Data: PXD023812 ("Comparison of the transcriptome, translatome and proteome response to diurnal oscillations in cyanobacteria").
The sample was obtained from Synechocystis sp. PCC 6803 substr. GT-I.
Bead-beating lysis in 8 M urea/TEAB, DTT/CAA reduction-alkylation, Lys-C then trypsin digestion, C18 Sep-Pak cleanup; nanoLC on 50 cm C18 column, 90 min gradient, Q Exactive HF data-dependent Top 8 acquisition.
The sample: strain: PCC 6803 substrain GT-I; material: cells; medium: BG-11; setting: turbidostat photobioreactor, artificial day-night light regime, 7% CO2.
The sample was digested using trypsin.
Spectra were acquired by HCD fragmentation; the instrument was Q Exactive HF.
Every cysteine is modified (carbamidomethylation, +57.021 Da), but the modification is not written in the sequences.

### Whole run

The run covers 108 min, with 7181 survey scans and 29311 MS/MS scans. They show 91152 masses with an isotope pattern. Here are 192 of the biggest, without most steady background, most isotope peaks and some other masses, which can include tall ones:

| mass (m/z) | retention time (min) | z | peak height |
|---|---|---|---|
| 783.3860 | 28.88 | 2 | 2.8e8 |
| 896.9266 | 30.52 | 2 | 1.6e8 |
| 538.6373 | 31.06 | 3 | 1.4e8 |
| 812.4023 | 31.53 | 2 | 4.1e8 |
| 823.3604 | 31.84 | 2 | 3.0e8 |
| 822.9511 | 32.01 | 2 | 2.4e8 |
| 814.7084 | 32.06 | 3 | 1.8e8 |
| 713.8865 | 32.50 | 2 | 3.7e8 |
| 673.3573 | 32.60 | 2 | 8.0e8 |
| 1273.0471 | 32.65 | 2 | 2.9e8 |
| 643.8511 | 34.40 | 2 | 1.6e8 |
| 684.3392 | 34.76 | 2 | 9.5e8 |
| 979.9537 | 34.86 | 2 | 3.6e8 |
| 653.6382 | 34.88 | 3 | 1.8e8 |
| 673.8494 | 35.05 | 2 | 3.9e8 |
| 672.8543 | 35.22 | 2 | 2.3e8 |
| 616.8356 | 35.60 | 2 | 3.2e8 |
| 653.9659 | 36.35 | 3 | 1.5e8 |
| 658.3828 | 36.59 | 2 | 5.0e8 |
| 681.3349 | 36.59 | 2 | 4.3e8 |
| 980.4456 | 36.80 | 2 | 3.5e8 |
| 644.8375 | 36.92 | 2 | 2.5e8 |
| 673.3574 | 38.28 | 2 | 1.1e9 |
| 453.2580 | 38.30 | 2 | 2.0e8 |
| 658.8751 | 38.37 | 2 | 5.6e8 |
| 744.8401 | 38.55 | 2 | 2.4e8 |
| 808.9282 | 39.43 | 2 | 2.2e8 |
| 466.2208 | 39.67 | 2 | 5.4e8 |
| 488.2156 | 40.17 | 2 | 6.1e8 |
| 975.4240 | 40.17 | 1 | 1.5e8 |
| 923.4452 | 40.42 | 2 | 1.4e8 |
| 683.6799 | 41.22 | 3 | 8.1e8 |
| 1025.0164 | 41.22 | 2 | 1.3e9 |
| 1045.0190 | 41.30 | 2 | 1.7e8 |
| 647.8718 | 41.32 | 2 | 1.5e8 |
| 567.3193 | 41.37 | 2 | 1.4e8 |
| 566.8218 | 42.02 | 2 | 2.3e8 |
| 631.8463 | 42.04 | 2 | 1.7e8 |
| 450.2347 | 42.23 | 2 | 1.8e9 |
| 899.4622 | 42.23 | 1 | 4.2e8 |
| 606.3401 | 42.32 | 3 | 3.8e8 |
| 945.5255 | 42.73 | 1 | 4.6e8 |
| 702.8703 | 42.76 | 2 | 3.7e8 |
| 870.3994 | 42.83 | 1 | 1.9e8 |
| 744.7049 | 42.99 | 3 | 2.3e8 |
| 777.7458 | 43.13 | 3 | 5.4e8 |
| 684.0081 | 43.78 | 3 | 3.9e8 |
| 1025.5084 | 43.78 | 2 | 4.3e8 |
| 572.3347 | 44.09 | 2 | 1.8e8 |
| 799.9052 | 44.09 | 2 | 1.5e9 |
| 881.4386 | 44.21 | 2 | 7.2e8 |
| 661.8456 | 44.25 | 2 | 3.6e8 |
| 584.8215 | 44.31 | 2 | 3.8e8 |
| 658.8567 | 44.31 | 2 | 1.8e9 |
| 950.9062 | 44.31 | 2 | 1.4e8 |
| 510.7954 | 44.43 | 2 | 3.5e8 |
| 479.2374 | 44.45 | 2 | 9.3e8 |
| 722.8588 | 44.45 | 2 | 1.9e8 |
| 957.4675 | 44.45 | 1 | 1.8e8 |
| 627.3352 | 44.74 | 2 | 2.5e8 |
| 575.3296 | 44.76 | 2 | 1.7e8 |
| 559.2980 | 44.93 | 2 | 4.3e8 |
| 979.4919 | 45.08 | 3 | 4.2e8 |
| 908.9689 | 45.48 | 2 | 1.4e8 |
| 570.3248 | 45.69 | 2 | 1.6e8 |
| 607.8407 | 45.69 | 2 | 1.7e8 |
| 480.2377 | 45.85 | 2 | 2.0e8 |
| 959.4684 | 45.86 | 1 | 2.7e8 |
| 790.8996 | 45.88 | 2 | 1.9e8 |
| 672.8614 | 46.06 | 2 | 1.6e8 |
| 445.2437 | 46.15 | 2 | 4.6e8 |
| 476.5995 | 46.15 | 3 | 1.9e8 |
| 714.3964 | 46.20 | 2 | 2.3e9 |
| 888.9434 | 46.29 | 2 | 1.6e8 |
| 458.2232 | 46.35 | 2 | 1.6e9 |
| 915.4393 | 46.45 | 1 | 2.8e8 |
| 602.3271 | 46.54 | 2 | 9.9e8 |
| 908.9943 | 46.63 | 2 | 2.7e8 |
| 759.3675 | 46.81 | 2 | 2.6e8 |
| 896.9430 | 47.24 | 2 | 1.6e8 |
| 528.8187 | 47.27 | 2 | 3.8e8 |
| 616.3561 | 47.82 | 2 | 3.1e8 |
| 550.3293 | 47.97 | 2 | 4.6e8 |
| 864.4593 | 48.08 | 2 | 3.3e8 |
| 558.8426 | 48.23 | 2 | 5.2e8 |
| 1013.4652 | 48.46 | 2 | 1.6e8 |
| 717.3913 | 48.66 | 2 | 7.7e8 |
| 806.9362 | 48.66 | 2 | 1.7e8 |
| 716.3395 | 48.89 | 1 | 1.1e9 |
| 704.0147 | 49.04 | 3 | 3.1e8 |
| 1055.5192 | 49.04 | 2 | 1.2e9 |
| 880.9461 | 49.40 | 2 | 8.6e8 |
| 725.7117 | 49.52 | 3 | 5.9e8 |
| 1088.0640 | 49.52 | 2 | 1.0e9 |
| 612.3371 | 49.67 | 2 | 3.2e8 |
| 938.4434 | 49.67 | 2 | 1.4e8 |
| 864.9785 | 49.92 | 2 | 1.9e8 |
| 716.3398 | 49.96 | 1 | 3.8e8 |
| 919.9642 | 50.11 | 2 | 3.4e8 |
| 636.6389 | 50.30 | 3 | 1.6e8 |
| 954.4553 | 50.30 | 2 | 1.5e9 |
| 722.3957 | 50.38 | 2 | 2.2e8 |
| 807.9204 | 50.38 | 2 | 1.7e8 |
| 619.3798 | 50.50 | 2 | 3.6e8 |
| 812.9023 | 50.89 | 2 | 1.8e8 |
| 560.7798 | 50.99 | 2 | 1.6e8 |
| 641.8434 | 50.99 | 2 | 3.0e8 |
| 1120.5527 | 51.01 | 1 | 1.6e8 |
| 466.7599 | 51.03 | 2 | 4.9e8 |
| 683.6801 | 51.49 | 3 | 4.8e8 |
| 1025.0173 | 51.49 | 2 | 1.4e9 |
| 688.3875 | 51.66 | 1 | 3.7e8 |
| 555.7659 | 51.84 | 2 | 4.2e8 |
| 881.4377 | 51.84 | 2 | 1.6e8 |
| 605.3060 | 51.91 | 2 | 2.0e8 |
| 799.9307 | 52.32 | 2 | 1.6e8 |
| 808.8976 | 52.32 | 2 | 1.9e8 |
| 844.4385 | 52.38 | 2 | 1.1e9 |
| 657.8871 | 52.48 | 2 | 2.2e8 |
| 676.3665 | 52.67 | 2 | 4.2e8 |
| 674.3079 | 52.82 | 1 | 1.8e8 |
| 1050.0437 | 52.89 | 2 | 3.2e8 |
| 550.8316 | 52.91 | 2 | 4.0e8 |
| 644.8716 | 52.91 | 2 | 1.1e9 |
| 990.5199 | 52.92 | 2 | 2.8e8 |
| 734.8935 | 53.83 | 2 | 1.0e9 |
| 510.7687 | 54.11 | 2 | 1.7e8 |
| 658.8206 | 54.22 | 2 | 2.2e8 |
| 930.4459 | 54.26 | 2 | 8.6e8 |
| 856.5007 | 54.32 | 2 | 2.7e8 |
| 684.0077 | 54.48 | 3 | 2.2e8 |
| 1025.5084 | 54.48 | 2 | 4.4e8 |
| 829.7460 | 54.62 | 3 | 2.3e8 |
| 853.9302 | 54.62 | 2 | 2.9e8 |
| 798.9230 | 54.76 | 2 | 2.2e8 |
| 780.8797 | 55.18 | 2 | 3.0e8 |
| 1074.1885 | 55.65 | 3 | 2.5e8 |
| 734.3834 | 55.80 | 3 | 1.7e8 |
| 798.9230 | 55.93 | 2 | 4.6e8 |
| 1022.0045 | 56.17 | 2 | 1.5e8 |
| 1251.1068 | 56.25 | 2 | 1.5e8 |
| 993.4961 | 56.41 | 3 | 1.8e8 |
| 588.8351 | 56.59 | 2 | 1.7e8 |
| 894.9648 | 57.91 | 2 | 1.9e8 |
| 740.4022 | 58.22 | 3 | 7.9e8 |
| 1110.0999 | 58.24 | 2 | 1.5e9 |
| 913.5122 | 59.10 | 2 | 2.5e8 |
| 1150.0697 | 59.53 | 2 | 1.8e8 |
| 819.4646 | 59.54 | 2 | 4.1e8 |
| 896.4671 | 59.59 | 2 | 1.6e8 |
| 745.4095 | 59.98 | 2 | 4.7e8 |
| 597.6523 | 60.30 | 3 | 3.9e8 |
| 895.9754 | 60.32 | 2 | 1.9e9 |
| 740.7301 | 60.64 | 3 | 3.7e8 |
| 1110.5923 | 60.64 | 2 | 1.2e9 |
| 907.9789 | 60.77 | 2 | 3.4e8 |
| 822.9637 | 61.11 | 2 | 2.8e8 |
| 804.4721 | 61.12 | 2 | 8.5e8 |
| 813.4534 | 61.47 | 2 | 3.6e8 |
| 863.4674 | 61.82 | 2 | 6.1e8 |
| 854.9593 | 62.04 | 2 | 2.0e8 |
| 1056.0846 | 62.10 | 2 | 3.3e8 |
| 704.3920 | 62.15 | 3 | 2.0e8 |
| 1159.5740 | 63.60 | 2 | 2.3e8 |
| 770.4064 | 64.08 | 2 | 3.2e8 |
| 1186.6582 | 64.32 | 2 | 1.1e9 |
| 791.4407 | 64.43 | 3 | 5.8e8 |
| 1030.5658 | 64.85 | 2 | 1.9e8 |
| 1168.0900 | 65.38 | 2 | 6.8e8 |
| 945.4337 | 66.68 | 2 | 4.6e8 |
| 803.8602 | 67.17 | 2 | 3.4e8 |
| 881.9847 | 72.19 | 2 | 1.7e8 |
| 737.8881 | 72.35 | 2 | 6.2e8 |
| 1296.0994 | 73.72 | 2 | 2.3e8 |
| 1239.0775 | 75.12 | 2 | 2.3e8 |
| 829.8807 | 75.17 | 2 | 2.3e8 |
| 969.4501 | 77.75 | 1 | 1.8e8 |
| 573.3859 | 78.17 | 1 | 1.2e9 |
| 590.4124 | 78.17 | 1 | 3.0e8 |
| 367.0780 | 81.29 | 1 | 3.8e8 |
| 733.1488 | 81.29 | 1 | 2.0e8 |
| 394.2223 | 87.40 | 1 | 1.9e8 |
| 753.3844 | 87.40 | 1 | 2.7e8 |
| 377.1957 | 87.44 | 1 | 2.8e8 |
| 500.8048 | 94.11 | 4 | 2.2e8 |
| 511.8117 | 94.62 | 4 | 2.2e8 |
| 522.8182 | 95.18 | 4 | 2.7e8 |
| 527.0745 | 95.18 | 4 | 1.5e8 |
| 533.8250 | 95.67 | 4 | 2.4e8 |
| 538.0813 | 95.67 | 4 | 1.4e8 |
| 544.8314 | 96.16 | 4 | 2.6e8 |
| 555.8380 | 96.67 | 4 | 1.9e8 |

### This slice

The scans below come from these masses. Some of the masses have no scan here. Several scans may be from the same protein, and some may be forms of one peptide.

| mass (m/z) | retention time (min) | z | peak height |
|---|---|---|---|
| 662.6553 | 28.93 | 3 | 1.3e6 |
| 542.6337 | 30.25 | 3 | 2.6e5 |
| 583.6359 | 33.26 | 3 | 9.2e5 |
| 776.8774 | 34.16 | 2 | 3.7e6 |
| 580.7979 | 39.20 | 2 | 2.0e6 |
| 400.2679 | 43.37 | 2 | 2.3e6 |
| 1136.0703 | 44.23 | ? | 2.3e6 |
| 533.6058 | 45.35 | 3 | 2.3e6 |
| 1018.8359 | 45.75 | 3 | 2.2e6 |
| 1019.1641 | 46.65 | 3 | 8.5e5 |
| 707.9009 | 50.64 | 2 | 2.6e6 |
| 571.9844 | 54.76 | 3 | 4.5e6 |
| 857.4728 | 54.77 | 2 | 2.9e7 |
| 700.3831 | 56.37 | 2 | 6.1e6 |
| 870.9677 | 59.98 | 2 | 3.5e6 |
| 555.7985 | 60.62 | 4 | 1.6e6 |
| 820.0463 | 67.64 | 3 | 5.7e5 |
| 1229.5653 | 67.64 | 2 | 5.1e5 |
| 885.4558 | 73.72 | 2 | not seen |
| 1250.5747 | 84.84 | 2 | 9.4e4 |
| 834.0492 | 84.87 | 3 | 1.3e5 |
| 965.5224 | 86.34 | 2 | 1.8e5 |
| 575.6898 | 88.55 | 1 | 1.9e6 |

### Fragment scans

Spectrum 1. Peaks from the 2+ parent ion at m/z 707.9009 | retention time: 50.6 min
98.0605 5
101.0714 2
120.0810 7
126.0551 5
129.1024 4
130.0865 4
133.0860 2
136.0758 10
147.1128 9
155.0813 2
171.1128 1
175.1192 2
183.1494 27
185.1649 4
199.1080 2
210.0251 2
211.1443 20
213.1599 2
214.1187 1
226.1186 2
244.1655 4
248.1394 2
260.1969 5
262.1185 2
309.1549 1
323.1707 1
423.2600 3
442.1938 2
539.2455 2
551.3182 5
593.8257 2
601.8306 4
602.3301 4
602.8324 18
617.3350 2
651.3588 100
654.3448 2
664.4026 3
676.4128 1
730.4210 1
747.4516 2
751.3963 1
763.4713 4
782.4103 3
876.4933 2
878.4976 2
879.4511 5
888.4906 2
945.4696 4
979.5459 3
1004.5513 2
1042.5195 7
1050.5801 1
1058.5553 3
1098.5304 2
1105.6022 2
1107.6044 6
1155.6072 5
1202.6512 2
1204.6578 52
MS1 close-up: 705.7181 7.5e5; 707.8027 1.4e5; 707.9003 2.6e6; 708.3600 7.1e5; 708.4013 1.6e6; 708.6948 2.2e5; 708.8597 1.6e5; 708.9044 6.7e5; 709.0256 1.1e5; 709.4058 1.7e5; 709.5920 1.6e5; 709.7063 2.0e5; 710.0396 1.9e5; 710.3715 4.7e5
Annotated peaks:
y1: 147.1128
y2: 260.1969
y3: 423.2600
y5: 551.3182
y6: 664.4026
y7: 763.4713
y8: 878.4976
y9: 979.5459
y10: 1050.5801
y11: 1107.6044
y12: 1204.6578
y12(2+): 602.8324
y13(2+): 651.3588
b2: 211.1443
b8: 751.3963
b12: 1155.6072
y1-H2O: 129.1024
y1-NH3: 130.0865
y12-H2O(2+): 593.8257
a2: 183.1494
PG internal: 155.0813
LG internal: 171.1128
VL-CO internal: 185.1649
VL internal: 213.1599
PGA internal: 226.1186
PPGA internal: 323.1707
PGATD internal: 442.1938
PPGATD internal: 539.2455
immonium Y: 136.0758
Ranking: {"IPPGATDVLGAYIK": "confident, 99%"}

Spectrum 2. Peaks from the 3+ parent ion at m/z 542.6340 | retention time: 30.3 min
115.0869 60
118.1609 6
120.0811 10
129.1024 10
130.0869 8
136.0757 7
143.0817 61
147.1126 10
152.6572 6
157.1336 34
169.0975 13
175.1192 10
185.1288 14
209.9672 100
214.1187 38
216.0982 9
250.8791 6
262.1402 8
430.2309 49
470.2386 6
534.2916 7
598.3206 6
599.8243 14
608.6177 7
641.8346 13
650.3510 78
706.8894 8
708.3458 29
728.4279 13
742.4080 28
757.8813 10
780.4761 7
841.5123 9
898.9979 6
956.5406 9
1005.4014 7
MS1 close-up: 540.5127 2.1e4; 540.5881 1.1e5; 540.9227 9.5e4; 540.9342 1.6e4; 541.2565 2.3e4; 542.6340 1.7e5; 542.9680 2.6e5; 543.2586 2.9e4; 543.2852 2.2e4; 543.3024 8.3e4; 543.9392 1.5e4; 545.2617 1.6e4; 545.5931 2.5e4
Annotated peaks:
y1: 147.1126
y2: 262.1402
y4: 430.2309
y7: 728.4279
y8: 841.5123
y9: 956.5406
y11(2+): 599.8243
y12(2+): 650.3510
y13(2+): 706.8894
y14(2+): 742.4080
b2: 143.0817
b3: 214.1187
y1-H2O: 129.1024
y1-NH3: 130.0869
y10-NH3(2+): 534.2916
y12-NH3(2+): 641.8346
a2: 115.0869
AI-CO internal: 157.1336
PA internal: 169.0975
AI internal: 185.1288
TN internal: 216.0982
Ranking: {"AAAITNQDLGKLPADK": "confident, 99%"}

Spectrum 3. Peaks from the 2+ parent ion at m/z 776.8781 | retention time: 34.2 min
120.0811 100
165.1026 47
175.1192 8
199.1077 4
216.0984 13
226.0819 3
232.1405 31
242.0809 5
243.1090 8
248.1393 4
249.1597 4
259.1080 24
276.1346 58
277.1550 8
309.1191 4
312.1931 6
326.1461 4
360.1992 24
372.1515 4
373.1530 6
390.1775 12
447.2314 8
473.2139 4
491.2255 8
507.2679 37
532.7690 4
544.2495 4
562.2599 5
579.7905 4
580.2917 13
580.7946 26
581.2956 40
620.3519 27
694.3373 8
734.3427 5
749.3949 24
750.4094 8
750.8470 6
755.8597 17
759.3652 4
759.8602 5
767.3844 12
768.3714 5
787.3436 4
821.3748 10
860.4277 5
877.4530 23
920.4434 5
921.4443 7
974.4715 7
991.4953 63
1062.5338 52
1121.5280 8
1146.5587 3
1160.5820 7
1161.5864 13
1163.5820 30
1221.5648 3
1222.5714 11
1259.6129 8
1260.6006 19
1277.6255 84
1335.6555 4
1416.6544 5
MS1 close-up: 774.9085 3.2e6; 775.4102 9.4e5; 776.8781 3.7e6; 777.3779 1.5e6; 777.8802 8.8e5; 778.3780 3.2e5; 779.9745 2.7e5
Annotated peaks:
y1: 175.1192
y2: 232.1405
y3: 360.1992
y4: 507.2679
y5: 620.3519
y6: 749.3949
y7: 877.4530
y8: 991.4953
y9: 1062.5338
y10: 1163.5820
y11: 1277.6255
b2: 276.1346
b3: 390.1775
b4: 491.2255
b5: 562.2599
y7-NH3: 860.4277
y8-NH3: 974.4715
y10-NH3: 1146.5587
y11-H2O: 1259.6129
y11-NH3: 1260.6006
y12-H2O(2+): 694.3373
b2-NH3: 259.1080
b3-NH3: 373.1530
b4-H2O: 473.2139
b5-H2O: 544.2495
b7-NH3: 787.3436
a2: 248.1393
parent-NH3(2+): 768.3714
NT internal: 216.0984
QN internal: 243.1090
NQE internal: 372.1515
immonium F: 120.0811
Ranking: {"FQNTANQELFQGR": "confident, 99%"}

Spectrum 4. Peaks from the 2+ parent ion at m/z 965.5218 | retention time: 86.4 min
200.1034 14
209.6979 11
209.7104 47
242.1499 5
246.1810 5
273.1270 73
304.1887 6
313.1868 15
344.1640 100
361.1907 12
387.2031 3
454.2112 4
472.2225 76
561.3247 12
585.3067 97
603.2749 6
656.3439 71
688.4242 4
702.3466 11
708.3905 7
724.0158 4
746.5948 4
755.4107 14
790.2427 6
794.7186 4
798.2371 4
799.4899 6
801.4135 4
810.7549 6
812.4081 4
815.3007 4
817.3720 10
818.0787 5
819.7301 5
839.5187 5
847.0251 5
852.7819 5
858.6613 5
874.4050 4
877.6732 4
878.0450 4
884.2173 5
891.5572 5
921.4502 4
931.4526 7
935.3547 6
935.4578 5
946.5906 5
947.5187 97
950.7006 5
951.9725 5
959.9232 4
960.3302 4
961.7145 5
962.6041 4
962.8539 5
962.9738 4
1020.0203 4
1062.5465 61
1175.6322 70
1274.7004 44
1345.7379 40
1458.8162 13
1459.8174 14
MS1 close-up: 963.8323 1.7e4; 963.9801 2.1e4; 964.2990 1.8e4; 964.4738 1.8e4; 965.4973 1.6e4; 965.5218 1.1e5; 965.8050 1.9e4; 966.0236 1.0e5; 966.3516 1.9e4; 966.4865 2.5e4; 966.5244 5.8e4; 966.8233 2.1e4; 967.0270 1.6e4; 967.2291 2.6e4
Annotated peaks:
y2: 246.1810
y5: 561.3247
y6: 708.3905
y9: 947.5187
y10: 1062.5465
y11: 1175.6322
y12: 1274.7004
y13: 1345.7379
y14: 1458.8162
b2: 273.1270
b3: 344.1640
b4: 472.2225
b5: 585.3067
b6: 656.3439
b7: 755.4107
b4-H2O: 454.2112
AQ internal: 200.1034
QL internal: 242.1499
LAQ internal: 313.1868
PAAF internal: 387.2031
PAAFSE internal: 603.2749
y14 isotope: 1459.8174
Ranking: {"(fo)-MLAQLAVLDPAAFSEVVK": "fairly confident, 90%"}

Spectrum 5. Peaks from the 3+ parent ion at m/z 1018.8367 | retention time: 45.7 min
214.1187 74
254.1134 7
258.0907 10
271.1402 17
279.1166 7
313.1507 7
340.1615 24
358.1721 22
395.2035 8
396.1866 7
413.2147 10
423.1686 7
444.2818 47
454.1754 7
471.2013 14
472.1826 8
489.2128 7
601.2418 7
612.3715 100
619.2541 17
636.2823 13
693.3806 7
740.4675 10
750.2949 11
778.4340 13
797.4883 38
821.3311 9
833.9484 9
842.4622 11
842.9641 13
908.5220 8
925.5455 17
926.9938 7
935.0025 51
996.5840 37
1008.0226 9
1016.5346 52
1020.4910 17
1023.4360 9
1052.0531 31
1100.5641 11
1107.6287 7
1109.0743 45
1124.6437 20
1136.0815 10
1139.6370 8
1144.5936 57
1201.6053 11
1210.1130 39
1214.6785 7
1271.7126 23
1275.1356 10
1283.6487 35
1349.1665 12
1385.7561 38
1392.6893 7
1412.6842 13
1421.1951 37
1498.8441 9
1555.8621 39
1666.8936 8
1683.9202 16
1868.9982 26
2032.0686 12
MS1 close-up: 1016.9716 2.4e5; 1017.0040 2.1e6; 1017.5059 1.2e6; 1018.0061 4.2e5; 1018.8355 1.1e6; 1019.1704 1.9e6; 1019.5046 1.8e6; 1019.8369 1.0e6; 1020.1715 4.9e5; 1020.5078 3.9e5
Annotated peaks:
y4: 444.2818
y6: 612.3715
y7: 740.4675
y8: 797.4883
y9: 925.5455
y10: 996.5840
y11: 1124.6437
y12: 1271.7126
y13: 1385.7561
y13(2+): 693.3806
y14: 1498.8441
y15: 1555.8621
y15(2+): 778.4340
y16: 1683.9202
y16(2+): 842.4622
y18: 1868.9982
y18(2+): 935.0025
y19: 2032.0686
y19(2+): 1016.5346
y20(2+): 1052.0531
y21(2+): 1109.0743
y22(2+): 1144.5936
y23(2+): 1210.1130
y24(2+): 1283.6487
y25(2+): 1349.1665
y26(2+): 1392.6893
y27(2+): 1421.1951
b2: 214.1187
b3: 271.1402
b4: 358.1721
b5: 489.2128
b6: 636.2823
b10: 1023.4360
y9-NH3: 908.5220
y16-NH3: 1666.8936
y16-NH3(2+): 833.9484
y19-NH3(2+): 1008.0226
y21-NH3(2+): 1100.5641
y22-NH3(2+): 1136.0815
y23-NH3(2+): 1201.6053
y24-NH3(2+): 1275.1356
y27-NH3(2+): 1412.6842
b3-NH3: 254.1134
b4-H2O: 340.1615
b5-H2O: 471.2013
b5-NH3: 472.1826
b6-NH3: 619.2541
b7-NH3: 750.2949
b8-NH3: 821.3311
MF internal: 279.1166
QGLN internal: 413.2147
GSMF internal: 423.1686
y16(2+) isotope: 842.9641
Ranking: {"NVGSMFMANAYGQQGLNFQAQGKPAPTVK": "confident, 99%"}

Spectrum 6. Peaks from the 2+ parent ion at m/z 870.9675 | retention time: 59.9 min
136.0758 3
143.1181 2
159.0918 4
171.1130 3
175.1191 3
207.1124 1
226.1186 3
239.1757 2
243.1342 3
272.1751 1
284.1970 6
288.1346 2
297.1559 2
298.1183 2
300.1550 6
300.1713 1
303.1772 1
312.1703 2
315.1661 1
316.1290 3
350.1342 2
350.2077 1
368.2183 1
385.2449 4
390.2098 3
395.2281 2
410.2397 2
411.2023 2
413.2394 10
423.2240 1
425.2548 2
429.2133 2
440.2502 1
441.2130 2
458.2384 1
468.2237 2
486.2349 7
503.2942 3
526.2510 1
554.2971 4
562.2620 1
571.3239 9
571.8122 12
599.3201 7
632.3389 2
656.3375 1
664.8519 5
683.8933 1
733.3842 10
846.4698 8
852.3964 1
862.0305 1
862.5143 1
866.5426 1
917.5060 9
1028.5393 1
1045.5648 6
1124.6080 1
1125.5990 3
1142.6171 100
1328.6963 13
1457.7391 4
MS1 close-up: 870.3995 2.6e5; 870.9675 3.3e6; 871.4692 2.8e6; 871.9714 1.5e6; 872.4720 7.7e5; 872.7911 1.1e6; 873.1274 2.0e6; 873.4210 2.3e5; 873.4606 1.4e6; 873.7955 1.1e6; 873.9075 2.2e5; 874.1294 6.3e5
Annotated peaks:
y1: 175.1191
y2: 303.1772
y3: 390.2098
y4: 503.2942
y5: 632.3389
y6: 733.3842
y7: 846.4698
y8: 917.5060
y9: 1045.5648
y10: 1142.6171
y10(2+): 571.8122
y11: 1328.6963
y11(2+): 664.8519
y12: 1457.7391
b2: 171.1130
b3: 284.1970
b4: 413.2394
b5: 599.3201
y9-NH3: 1028.5393
y10-H2O: 1124.6080
y10-NH3: 1125.5990
y11-NH3(2+): 656.3375
b4-H2O: 395.2281
a2: 143.1181
a4: 385.2449
a5: 571.3239
PQ internal: 226.1186
IE internal: 243.1342
EW-CO internal: 288.1346
PQA internal: 297.1559
EW-H2O internal: 298.1183
GIE internal: 300.1550
EW internal: 316.1290
PQAI internal: 410.2397
IEW-H2O internal: 411.2023
IEW internal: 429.2133
GIEW internal: 486.2349
immonium W: 159.0918
Ranking: {"LGIEWPQAITELSQR": "confident, 99%"}

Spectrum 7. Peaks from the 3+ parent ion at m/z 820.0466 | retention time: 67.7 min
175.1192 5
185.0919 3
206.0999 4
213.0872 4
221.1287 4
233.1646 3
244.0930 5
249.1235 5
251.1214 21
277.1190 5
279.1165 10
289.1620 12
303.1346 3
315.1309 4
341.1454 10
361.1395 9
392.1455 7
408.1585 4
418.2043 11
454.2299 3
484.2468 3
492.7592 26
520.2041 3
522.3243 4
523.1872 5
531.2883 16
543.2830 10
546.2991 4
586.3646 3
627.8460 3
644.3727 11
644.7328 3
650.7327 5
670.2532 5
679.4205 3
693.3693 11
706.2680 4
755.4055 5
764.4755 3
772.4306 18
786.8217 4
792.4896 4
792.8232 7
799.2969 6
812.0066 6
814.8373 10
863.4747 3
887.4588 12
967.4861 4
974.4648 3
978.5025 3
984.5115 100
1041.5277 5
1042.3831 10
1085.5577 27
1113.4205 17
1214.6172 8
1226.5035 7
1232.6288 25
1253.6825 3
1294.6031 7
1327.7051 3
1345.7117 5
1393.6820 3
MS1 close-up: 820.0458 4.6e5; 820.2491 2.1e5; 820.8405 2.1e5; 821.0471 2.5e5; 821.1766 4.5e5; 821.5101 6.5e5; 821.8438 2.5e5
Annotated peaks:
y1: 175.1192
y2: 289.1620
y3: 418.2043
y4: 531.2883
y5: 644.3727
y6: 772.4306
y7: 887.4588
y8: 984.5115
y8(2+): 492.7592
y9: 1085.5577
y9(2+): 543.2830
y10: 1232.6288
y11: 1345.7117
b2: 279.1165
b3: 408.1585
b4: 523.1872
b5: 670.2532
b6: 799.2969
b8: 1042.3831
b9: 1113.4205
b10: 1226.5035
y6-NH3: 755.4055
y8-NH3: 967.4861
y8-NH3(2+): 484.2468
y10-H2O: 1214.6172
y11-H2O: 1327.7051
a2: 251.1214
PD-CO internal: 185.0919
PD internal: 213.0872
FT-CO internal: 221.1287
QD internal: 244.0930
FT internal: 249.1235
FE internal: 277.1190
QDA internal: 315.1309
PDQ internal: 341.1454
FED internal: 392.1455
PDQL internal: 454.2299
DFEQ internal: 520.2041
Ranking: {"MFEDFEQDALFTPDQLLENR": "confident, 99%"}

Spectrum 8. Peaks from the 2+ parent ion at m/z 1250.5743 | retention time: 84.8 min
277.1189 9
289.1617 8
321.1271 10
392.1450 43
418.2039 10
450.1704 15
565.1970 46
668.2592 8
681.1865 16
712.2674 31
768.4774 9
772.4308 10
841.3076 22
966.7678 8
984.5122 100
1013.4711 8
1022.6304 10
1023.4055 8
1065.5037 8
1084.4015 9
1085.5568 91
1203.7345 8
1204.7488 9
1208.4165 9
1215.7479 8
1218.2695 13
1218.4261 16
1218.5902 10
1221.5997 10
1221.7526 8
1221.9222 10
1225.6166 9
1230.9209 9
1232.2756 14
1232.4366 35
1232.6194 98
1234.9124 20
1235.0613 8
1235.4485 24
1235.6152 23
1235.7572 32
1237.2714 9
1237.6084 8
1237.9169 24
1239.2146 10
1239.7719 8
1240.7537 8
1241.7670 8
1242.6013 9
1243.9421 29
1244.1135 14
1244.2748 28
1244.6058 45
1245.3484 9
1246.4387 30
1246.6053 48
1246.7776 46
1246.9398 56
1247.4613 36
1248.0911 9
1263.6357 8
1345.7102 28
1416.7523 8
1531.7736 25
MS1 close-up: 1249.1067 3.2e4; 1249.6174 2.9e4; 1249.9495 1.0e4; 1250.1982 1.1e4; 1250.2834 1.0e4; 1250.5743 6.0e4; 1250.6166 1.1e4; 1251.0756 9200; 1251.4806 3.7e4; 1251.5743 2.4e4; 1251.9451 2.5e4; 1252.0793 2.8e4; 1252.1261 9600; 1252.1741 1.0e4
Compared with scan 7, the neutral mass is about 42.02 Da heavier. Recurring here: scan 7's y2, y3, y6, y8, y9, y10 and y11. Moved by the same mass: scan 7's b2 to 321.1271, b3 to 450.1704, b4 to 565.1970, b5 to 712.2674, b6 to 841.3076.
Annotated peaks:
y2: 289.1617
y3: 418.2039
y6: 772.4308
y8: 984.5122
y9: 1085.5568
y10: 1232.6194
y11: 1345.7102
y12: 1416.7523
y13: 1531.7736
b2: 321.1271
b3: 450.1704
b4: 565.1970
b5: 712.2674
b6: 841.3076
b8: 1084.4015
FED internal: 392.1450
Ranking: {"(ac)-MFEDFEQDALFTPDQLLENR": "confident, 99%"}

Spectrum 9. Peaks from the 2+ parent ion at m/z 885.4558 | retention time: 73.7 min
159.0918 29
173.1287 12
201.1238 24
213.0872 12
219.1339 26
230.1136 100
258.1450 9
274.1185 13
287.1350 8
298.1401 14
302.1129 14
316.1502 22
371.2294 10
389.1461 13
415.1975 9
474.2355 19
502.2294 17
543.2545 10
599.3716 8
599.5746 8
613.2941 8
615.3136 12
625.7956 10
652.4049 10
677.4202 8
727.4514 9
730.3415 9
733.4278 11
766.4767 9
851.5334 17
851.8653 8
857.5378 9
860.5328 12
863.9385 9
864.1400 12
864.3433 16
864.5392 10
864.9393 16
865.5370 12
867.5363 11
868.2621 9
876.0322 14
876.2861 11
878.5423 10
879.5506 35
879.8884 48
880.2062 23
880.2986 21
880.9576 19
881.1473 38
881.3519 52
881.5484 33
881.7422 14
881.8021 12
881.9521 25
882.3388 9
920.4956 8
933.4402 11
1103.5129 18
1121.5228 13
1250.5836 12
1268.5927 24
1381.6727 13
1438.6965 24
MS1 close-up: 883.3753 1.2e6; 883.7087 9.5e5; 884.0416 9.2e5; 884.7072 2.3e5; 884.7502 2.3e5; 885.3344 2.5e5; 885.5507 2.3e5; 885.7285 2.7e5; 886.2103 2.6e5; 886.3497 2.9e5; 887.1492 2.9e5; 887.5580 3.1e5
Annotated peaks:
y2: 219.1339
b8: 933.4402
b10: 1121.5228
b11: 1268.5927
b12: 1381.6727
b13: 1438.6965
y2-H2O: 201.1238
y4-H2O: 371.2294
b9-NH3(2+): 502.2294
b10-H2O: 1103.5129
b11-H2O: 1250.5836
b11-H2O(2+): 625.7956
Ranking: {"DQNHPLLDSTFLGLSL": "fairly confident, 90%"}

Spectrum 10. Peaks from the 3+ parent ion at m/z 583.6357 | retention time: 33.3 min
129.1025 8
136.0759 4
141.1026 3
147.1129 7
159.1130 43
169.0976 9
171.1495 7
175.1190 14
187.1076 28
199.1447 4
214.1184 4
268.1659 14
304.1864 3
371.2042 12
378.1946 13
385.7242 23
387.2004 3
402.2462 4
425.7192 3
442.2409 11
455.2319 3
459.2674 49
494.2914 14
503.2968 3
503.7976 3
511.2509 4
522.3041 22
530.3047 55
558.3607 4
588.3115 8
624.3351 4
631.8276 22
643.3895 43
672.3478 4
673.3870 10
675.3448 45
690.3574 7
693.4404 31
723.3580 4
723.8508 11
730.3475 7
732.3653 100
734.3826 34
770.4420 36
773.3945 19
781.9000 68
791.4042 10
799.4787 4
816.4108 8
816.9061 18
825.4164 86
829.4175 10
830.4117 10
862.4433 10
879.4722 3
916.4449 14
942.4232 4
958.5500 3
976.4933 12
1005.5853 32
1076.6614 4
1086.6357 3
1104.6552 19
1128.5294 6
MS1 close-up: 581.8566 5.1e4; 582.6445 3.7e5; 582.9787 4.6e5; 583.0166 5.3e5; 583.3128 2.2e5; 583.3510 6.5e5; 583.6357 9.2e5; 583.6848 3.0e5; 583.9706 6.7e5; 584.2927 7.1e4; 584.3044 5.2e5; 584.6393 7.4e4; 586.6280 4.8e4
Annotated peaks:
y1: 175.1190
y4: 522.3041
y6: 734.3826
y10(2+): 588.3115
y11(2+): 631.8276
y12(2+): 675.3448
y13(2+): 732.3653
y14(2+): 781.9000
y15(2+): 825.4164
b2: 187.1076
y13-H2O(2+): 723.3580
y13-NH3(2+): 723.8508
y15-H2O(2+): 816.4108
y15-NH3(2+): 816.9061
b2-H2O: 169.0976
b3-H2O: 268.1659
a2: 159.1130
VN internal: 214.1184
VRD internal: 371.2042
AVRD internal: 442.2409
Ranking: {"VSVNSSAVRDPDFISR": "confident, 99%"}
Further peaks fit a co-eluting peptide: VVVRPAAPGTGVIAGGAVR (3+), giving b2 199.1447, y4 402.2462, y5 459.2674, y6 530.3047, y7 643.3895, b7 693.4404, y9 799.4787, b11 1005.5853, b12 1104.6552

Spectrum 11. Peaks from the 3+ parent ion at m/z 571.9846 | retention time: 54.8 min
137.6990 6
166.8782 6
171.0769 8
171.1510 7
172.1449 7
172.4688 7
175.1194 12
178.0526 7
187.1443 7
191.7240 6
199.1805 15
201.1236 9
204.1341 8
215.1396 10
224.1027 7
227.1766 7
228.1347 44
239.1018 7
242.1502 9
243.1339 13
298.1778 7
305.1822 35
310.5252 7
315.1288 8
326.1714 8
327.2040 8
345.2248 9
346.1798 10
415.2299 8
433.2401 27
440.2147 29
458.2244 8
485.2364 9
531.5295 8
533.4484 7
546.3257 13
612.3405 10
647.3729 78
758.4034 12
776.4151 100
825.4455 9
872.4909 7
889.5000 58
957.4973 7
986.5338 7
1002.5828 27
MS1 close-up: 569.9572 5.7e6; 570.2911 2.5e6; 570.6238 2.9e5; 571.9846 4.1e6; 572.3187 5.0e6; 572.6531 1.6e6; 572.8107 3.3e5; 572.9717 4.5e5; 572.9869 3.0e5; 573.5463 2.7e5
Annotated peaks:
y2: 204.1341
y3: 305.1822
y4: 433.2401
y5: 546.3257
y6: 647.3729
y7: 776.4151
y8: 889.5000
y9: 1002.5828
b3: 228.1347
b4: 327.2040
b9: 825.4455
y4-H2O: 415.2299
y7-H2O: 758.4034
TL-CO internal: 187.1443
LI-CO internal: 199.1805
TL internal: 215.1396
LI internal: 227.1766
LQ internal: 242.1502
IE internal: 243.1339
DQA internal: 315.1288
Ranking: {"GGLVDQAALIETLQTGK": "confident, 99%"}

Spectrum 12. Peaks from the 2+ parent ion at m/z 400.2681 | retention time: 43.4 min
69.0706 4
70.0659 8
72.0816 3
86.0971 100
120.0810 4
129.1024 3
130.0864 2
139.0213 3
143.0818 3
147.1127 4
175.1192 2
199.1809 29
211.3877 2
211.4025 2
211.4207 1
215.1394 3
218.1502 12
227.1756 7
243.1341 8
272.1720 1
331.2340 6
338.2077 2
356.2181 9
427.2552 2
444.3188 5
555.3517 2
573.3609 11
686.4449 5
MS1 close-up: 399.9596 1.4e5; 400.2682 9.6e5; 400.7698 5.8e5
Annotated peaks:
y1: 147.1127
y2: 218.1502
y3: 331.2340
y4: 444.3188
y5: 573.3609
y6: 686.4449
b2: 227.1756
b3: 356.2181
y1-H2O: 129.1024
y1-NH3: 130.0864
y5-H2O: 555.3517
b3-H2O: 338.2077
a2: 199.1809
LE-CO internal: 215.1394
LE internal: 243.1341
ELLA internal: 427.2552
immonium L/I: 86.0971
Ranking: {"ILELLAK": "tentative, 50%", "LLELLAK": "tentative, 50%"}
The sequence fits with Ile and with Leu.

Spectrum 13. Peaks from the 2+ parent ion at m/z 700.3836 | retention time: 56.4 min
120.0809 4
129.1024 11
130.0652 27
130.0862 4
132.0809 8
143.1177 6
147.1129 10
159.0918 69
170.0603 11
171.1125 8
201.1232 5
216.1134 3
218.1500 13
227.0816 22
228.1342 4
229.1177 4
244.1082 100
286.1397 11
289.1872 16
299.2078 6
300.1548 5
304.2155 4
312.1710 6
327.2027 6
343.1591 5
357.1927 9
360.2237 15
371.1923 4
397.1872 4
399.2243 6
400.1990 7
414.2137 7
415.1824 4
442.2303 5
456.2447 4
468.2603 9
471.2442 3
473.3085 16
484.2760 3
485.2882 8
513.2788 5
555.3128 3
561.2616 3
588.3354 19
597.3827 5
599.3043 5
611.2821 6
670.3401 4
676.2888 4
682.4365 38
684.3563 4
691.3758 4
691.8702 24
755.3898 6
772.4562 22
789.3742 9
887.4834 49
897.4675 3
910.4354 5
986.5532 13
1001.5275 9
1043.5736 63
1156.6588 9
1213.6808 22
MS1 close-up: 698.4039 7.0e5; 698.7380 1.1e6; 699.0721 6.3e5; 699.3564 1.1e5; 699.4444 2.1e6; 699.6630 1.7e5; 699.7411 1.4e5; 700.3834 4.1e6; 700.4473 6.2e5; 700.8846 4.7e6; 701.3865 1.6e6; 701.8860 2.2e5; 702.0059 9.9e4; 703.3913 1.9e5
Annotated peaks:
y1: 147.1129
y2: 218.1500
y3: 289.1872
y4: 360.2237
y5: 473.3085
y6: 588.3354
y8: 772.4562
y9: 887.4834
y10: 986.5532
y11: 1043.5736
y12: 1156.6588
y13: 1213.6808
b2: 244.1082
b3: 357.1927
b4: 414.2137
b5: 513.2788
y1-H2O: 129.1024
y1-NH3: 130.0862
y2-NH3: 201.1232
a2: 216.1134
a5: 485.2882
parent-H2O(2+): 691.3758
parent-NH3(2+): 691.8702
GI-CO internal: 143.1177
GI internal: 171.1125
GIG internal: 228.1342
ID internal: 229.1177
VDA internal: 286.1397
DAI internal: 300.1548
GIGV internal: 327.2027
GVDA internal: 343.1591
DLAA internal: 371.1923
VDAI internal: 399.2243
DAID internal: 415.1824
immonium W: 159.0918
Ranking: {"WGIGVDAIDLAAAK": "confident, 99%"}

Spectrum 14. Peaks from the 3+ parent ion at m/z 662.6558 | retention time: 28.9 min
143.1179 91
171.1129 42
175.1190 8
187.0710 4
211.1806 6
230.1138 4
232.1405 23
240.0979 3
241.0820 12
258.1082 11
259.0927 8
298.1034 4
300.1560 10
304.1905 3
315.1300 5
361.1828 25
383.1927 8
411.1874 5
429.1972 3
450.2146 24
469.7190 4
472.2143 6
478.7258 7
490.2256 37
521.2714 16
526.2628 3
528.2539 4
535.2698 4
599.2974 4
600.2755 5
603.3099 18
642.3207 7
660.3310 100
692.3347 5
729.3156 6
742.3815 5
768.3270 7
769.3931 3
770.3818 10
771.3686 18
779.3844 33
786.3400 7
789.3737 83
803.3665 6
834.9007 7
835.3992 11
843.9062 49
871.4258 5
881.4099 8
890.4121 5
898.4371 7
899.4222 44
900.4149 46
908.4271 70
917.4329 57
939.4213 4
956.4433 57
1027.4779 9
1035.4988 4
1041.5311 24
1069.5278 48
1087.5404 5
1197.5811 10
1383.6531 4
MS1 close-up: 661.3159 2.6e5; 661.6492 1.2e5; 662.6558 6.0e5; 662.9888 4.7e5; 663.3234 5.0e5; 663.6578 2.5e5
Annotated peaks:
y1: 175.1190
y2: 232.1405
y3: 361.1828
y4: 490.2256
y5: 603.3099
y6: 660.3310
y7: 789.3737
y8: 917.4329
y10: 1087.5404
y14(2+): 779.3844
y15(2+): 843.9062
y16(2+): 908.4271
b2: 171.1129
b3: 300.1560
b4: 429.1972
b6: 642.3207
b7: 770.3818
b8: 899.4222
b8(2+): 450.2146
b9: 956.4433
b9(2+): 478.7258
b10: 1069.5278
b10(2+): 535.2698
b11: 1197.5811
b11(2+): 599.2974
b13: 1383.6531
b13(2+): 692.3347
y4-H2O: 472.2143
y7-H2O: 771.3686
y11-NH3(2+): 600.2755
y15-H2O(2+): 834.9007
y15-NH3(2+): 835.3992
b4-H2O: 411.1874
b8-H2O: 881.4099
b9-NH3: 939.4213
b9-H2O(2+): 469.7190
b10-H2O(2+): 526.2628
a2: 143.1179
a7: 742.3815
a8: 871.4258
a10: 1041.5311
EG internal: 187.0710
QE-CO internal: 230.1138
QE-H2O internal: 240.0979
EE-H2O internal: 241.0820
QE internal: 258.1082
EE internal: 259.0927
QEG internal: 315.1300
Ranking: {"GLEEGRQEGIQEGLEEGR": "confident, 99%"}

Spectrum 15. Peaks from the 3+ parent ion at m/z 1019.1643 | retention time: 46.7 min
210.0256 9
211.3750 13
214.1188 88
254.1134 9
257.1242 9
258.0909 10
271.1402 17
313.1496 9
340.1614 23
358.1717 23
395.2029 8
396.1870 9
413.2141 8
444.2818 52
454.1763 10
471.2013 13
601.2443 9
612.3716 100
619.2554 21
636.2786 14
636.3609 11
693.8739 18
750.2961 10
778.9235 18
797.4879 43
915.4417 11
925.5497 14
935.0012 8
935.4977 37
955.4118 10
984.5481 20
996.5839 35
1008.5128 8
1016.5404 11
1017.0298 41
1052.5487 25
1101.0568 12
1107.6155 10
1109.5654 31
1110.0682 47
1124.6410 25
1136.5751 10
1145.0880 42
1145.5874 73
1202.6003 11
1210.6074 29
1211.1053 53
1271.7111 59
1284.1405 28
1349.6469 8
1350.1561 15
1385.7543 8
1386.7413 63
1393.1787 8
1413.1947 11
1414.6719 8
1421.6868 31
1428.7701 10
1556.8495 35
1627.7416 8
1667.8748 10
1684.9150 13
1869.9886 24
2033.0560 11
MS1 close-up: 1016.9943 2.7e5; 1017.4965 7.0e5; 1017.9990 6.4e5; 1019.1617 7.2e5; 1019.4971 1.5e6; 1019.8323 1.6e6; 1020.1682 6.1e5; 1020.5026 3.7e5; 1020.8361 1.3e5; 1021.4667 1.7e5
Against scan 5, this peptide measures about 0.98 Da heavier. The peaks in common include that scan's b6, y4, y6, y8, y9, y10, y11 and y12. Shifted by that mass, divided by the ion's charge: scan 5's y13 to 1386.7413, y13(2+) to 693.8739, y15 to 1556.8495, y15(2+) to 778.9235, y16 to 1684.9150.
Annotated peaks:
y4: 444.2818
y6: 612.3716
y8: 797.4879
y9: 925.5497
y10: 996.5839
y11: 1124.6410
y12: 1271.7111
y12(2+): 636.3609
y13: 1386.7413
y13(2+): 693.8739
y15: 1556.8495
y15(2+): 778.9235
y16: 1684.9150
y18: 1869.9886
y18(2+): 935.4977
y19: 2033.0560
y19(2+): 1017.0298
y20(2+): 1052.5487
y21(2+): 1109.5654
y22(2+): 1145.0880
y23(2+): 1210.6074
y24(2+): 1284.1405
y25(2+): 1349.6469
y26(2+): 1393.1787
y27(2+): 1421.6868
b2: 214.1188
b3: 271.1402
b4: 358.1717
b6: 636.2786
y11-NH3: 1107.6155
y16-NH3: 1667.8748
y19-NH3(2+): 1008.5128
y21-NH3(2+): 1101.0568
y22-NH3(2+): 1136.5751
b3-NH3: 254.1134
b4-H2O: 340.1614
b5-H2O: 471.2013
b6-NH3: 619.2554
b7-NH3: 750.2961
QQ internal: 257.1242
y21(2+) isotope: 1110.0682
y22(2+) isotope: 1145.5874
y23(2+) isotope: 1211.1053
y25(2+) isotope: 1350.1561
Ranking: {"NVGSMFMANAYGQQGLN(deam)FQAQGKPAPTVK": "confident, 99%"}

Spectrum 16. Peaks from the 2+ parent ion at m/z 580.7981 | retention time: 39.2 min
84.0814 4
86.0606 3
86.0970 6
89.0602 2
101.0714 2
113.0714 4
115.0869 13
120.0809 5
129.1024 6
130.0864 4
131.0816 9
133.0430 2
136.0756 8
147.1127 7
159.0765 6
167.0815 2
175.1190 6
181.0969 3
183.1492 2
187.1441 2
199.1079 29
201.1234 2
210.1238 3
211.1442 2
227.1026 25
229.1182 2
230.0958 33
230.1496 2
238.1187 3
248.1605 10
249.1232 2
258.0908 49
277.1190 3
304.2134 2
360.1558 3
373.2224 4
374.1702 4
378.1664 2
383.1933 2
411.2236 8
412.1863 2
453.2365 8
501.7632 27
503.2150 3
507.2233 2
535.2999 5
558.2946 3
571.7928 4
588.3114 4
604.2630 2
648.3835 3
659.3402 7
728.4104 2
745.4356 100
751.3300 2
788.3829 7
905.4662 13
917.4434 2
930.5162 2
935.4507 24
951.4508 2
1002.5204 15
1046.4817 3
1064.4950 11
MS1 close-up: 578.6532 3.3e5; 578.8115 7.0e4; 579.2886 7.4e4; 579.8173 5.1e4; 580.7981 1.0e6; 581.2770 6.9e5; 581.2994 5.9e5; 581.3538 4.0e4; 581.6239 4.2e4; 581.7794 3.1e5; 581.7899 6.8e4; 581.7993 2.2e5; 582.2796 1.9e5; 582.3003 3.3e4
Annotated peaks:
y1: 175.1190
y4: 535.2999
y5: 648.3835
y6: 745.4356
y6(2+): 373.2224
y7: 905.4662
y7(2+): 453.2365
y8: 1002.5204
y8(2+): 501.7632
b2: 159.0765
y6-NH3: 728.4104
b3-H2O: 238.1187
a2: 131.0816
parent-H2O(2+): 571.7928
TP-H2O internal: 181.0969
PI-CO internal: 183.1492
TP internal: 199.1079
PI internal: 211.1442
PC-CO internal: 230.0958
PC internal: 258.0908
immonium L/I: 86.0970
immonium F: 120.0809
immonium C(cam): 133.0430
Ranking: {"GTPCPINFVR": "confident, 99%"}

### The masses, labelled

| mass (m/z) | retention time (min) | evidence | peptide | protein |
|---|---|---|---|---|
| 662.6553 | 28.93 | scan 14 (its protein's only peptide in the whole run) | GLEEGRQEGIQEGLEEGR | Sll1542 protein (P74675) (rests on one peptide) |
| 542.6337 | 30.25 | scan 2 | AAAITNQDLGKLPADK | fumC |
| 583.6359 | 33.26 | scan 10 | VSVNSSAVRDPDFISR | hisF |
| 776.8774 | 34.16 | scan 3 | FQNTANQELFQGR | Slr1173 protein (P74254) |
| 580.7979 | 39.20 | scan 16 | GTPCPINFVR | Ssl1707 protein (P74781) |
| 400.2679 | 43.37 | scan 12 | ILELLAK (I or L uncertain) | Sll0169 protein (Q55559) |
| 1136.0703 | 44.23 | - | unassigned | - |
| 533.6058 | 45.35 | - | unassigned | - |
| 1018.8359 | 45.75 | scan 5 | NVGSMFMANAYGQQGLNFQAQGKPAPTVK | Sll0588 protein (Q55862) |
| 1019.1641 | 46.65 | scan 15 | NVGSMFMANAYGQQGLN(deam)FQAQGKPAPTVK | Sll0588 protein (Q55862) |
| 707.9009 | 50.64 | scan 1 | IPPGATDVLGAYIK | Slr1173 protein (P74254) |
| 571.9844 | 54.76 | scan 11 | GGLVDQAALIETLQTGK | D-isomer specific 2-hydroxyacid dehydrogenase family (P73990) |
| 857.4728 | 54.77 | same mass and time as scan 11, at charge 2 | GGLVDQAALIETLQTGK | D-isomer specific 2-hydroxyacid dehydrogenase family (P73990) |
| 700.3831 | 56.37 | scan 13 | WGIGVDAIDLAAAK | D-isomer specific 2-hydroxyacid dehydrogenase family (P73990) |
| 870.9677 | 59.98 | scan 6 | LGIEWPQAITELSQR | rfbC |
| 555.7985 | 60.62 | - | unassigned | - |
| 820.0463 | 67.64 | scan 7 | MFEDFEQDALFTPDQLLENR | Slr0650 protein (Q55730) |
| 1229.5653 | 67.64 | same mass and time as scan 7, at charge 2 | MFEDFEQDALFTPDQLLENR | Slr0650 protein (Q55730) |
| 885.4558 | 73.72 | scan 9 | DQNHPLLDSTFLGLSL | rfbC |
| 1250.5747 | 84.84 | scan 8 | (ac)-MFEDFEQDALFTPDQLLENR | Slr0650 protein (Q55730) |
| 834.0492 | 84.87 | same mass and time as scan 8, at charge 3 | (ac)-MFEDFEQDALFTPDQLLENR | Slr0650 protein (Q55730) |
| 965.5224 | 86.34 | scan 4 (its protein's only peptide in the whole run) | (fo)-MLAQLAVLDPAAFSEVVK | rplT (rests on one peptide) |
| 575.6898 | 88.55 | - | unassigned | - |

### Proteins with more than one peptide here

- Scans 1 and 3: 2 peptides of Slr1173 protein (slr1173, P74254). These scans cover residues 189-202 and 383-395 of its 463 residues.
- Scans 6 and 9: 2 peptides of dTDP-6-deoxy-L-mannose-dehydrogenase (rfbC, P72887). These scans cover residues 159-189 of its 189 residues.
- Scans 11 and 13: 2 peptides of D-isomer specific 2-hydroxyacid dehydrogenase family (slr2123, P73990). These scans cover residues 80-93 and 240-256 of its 318 residues.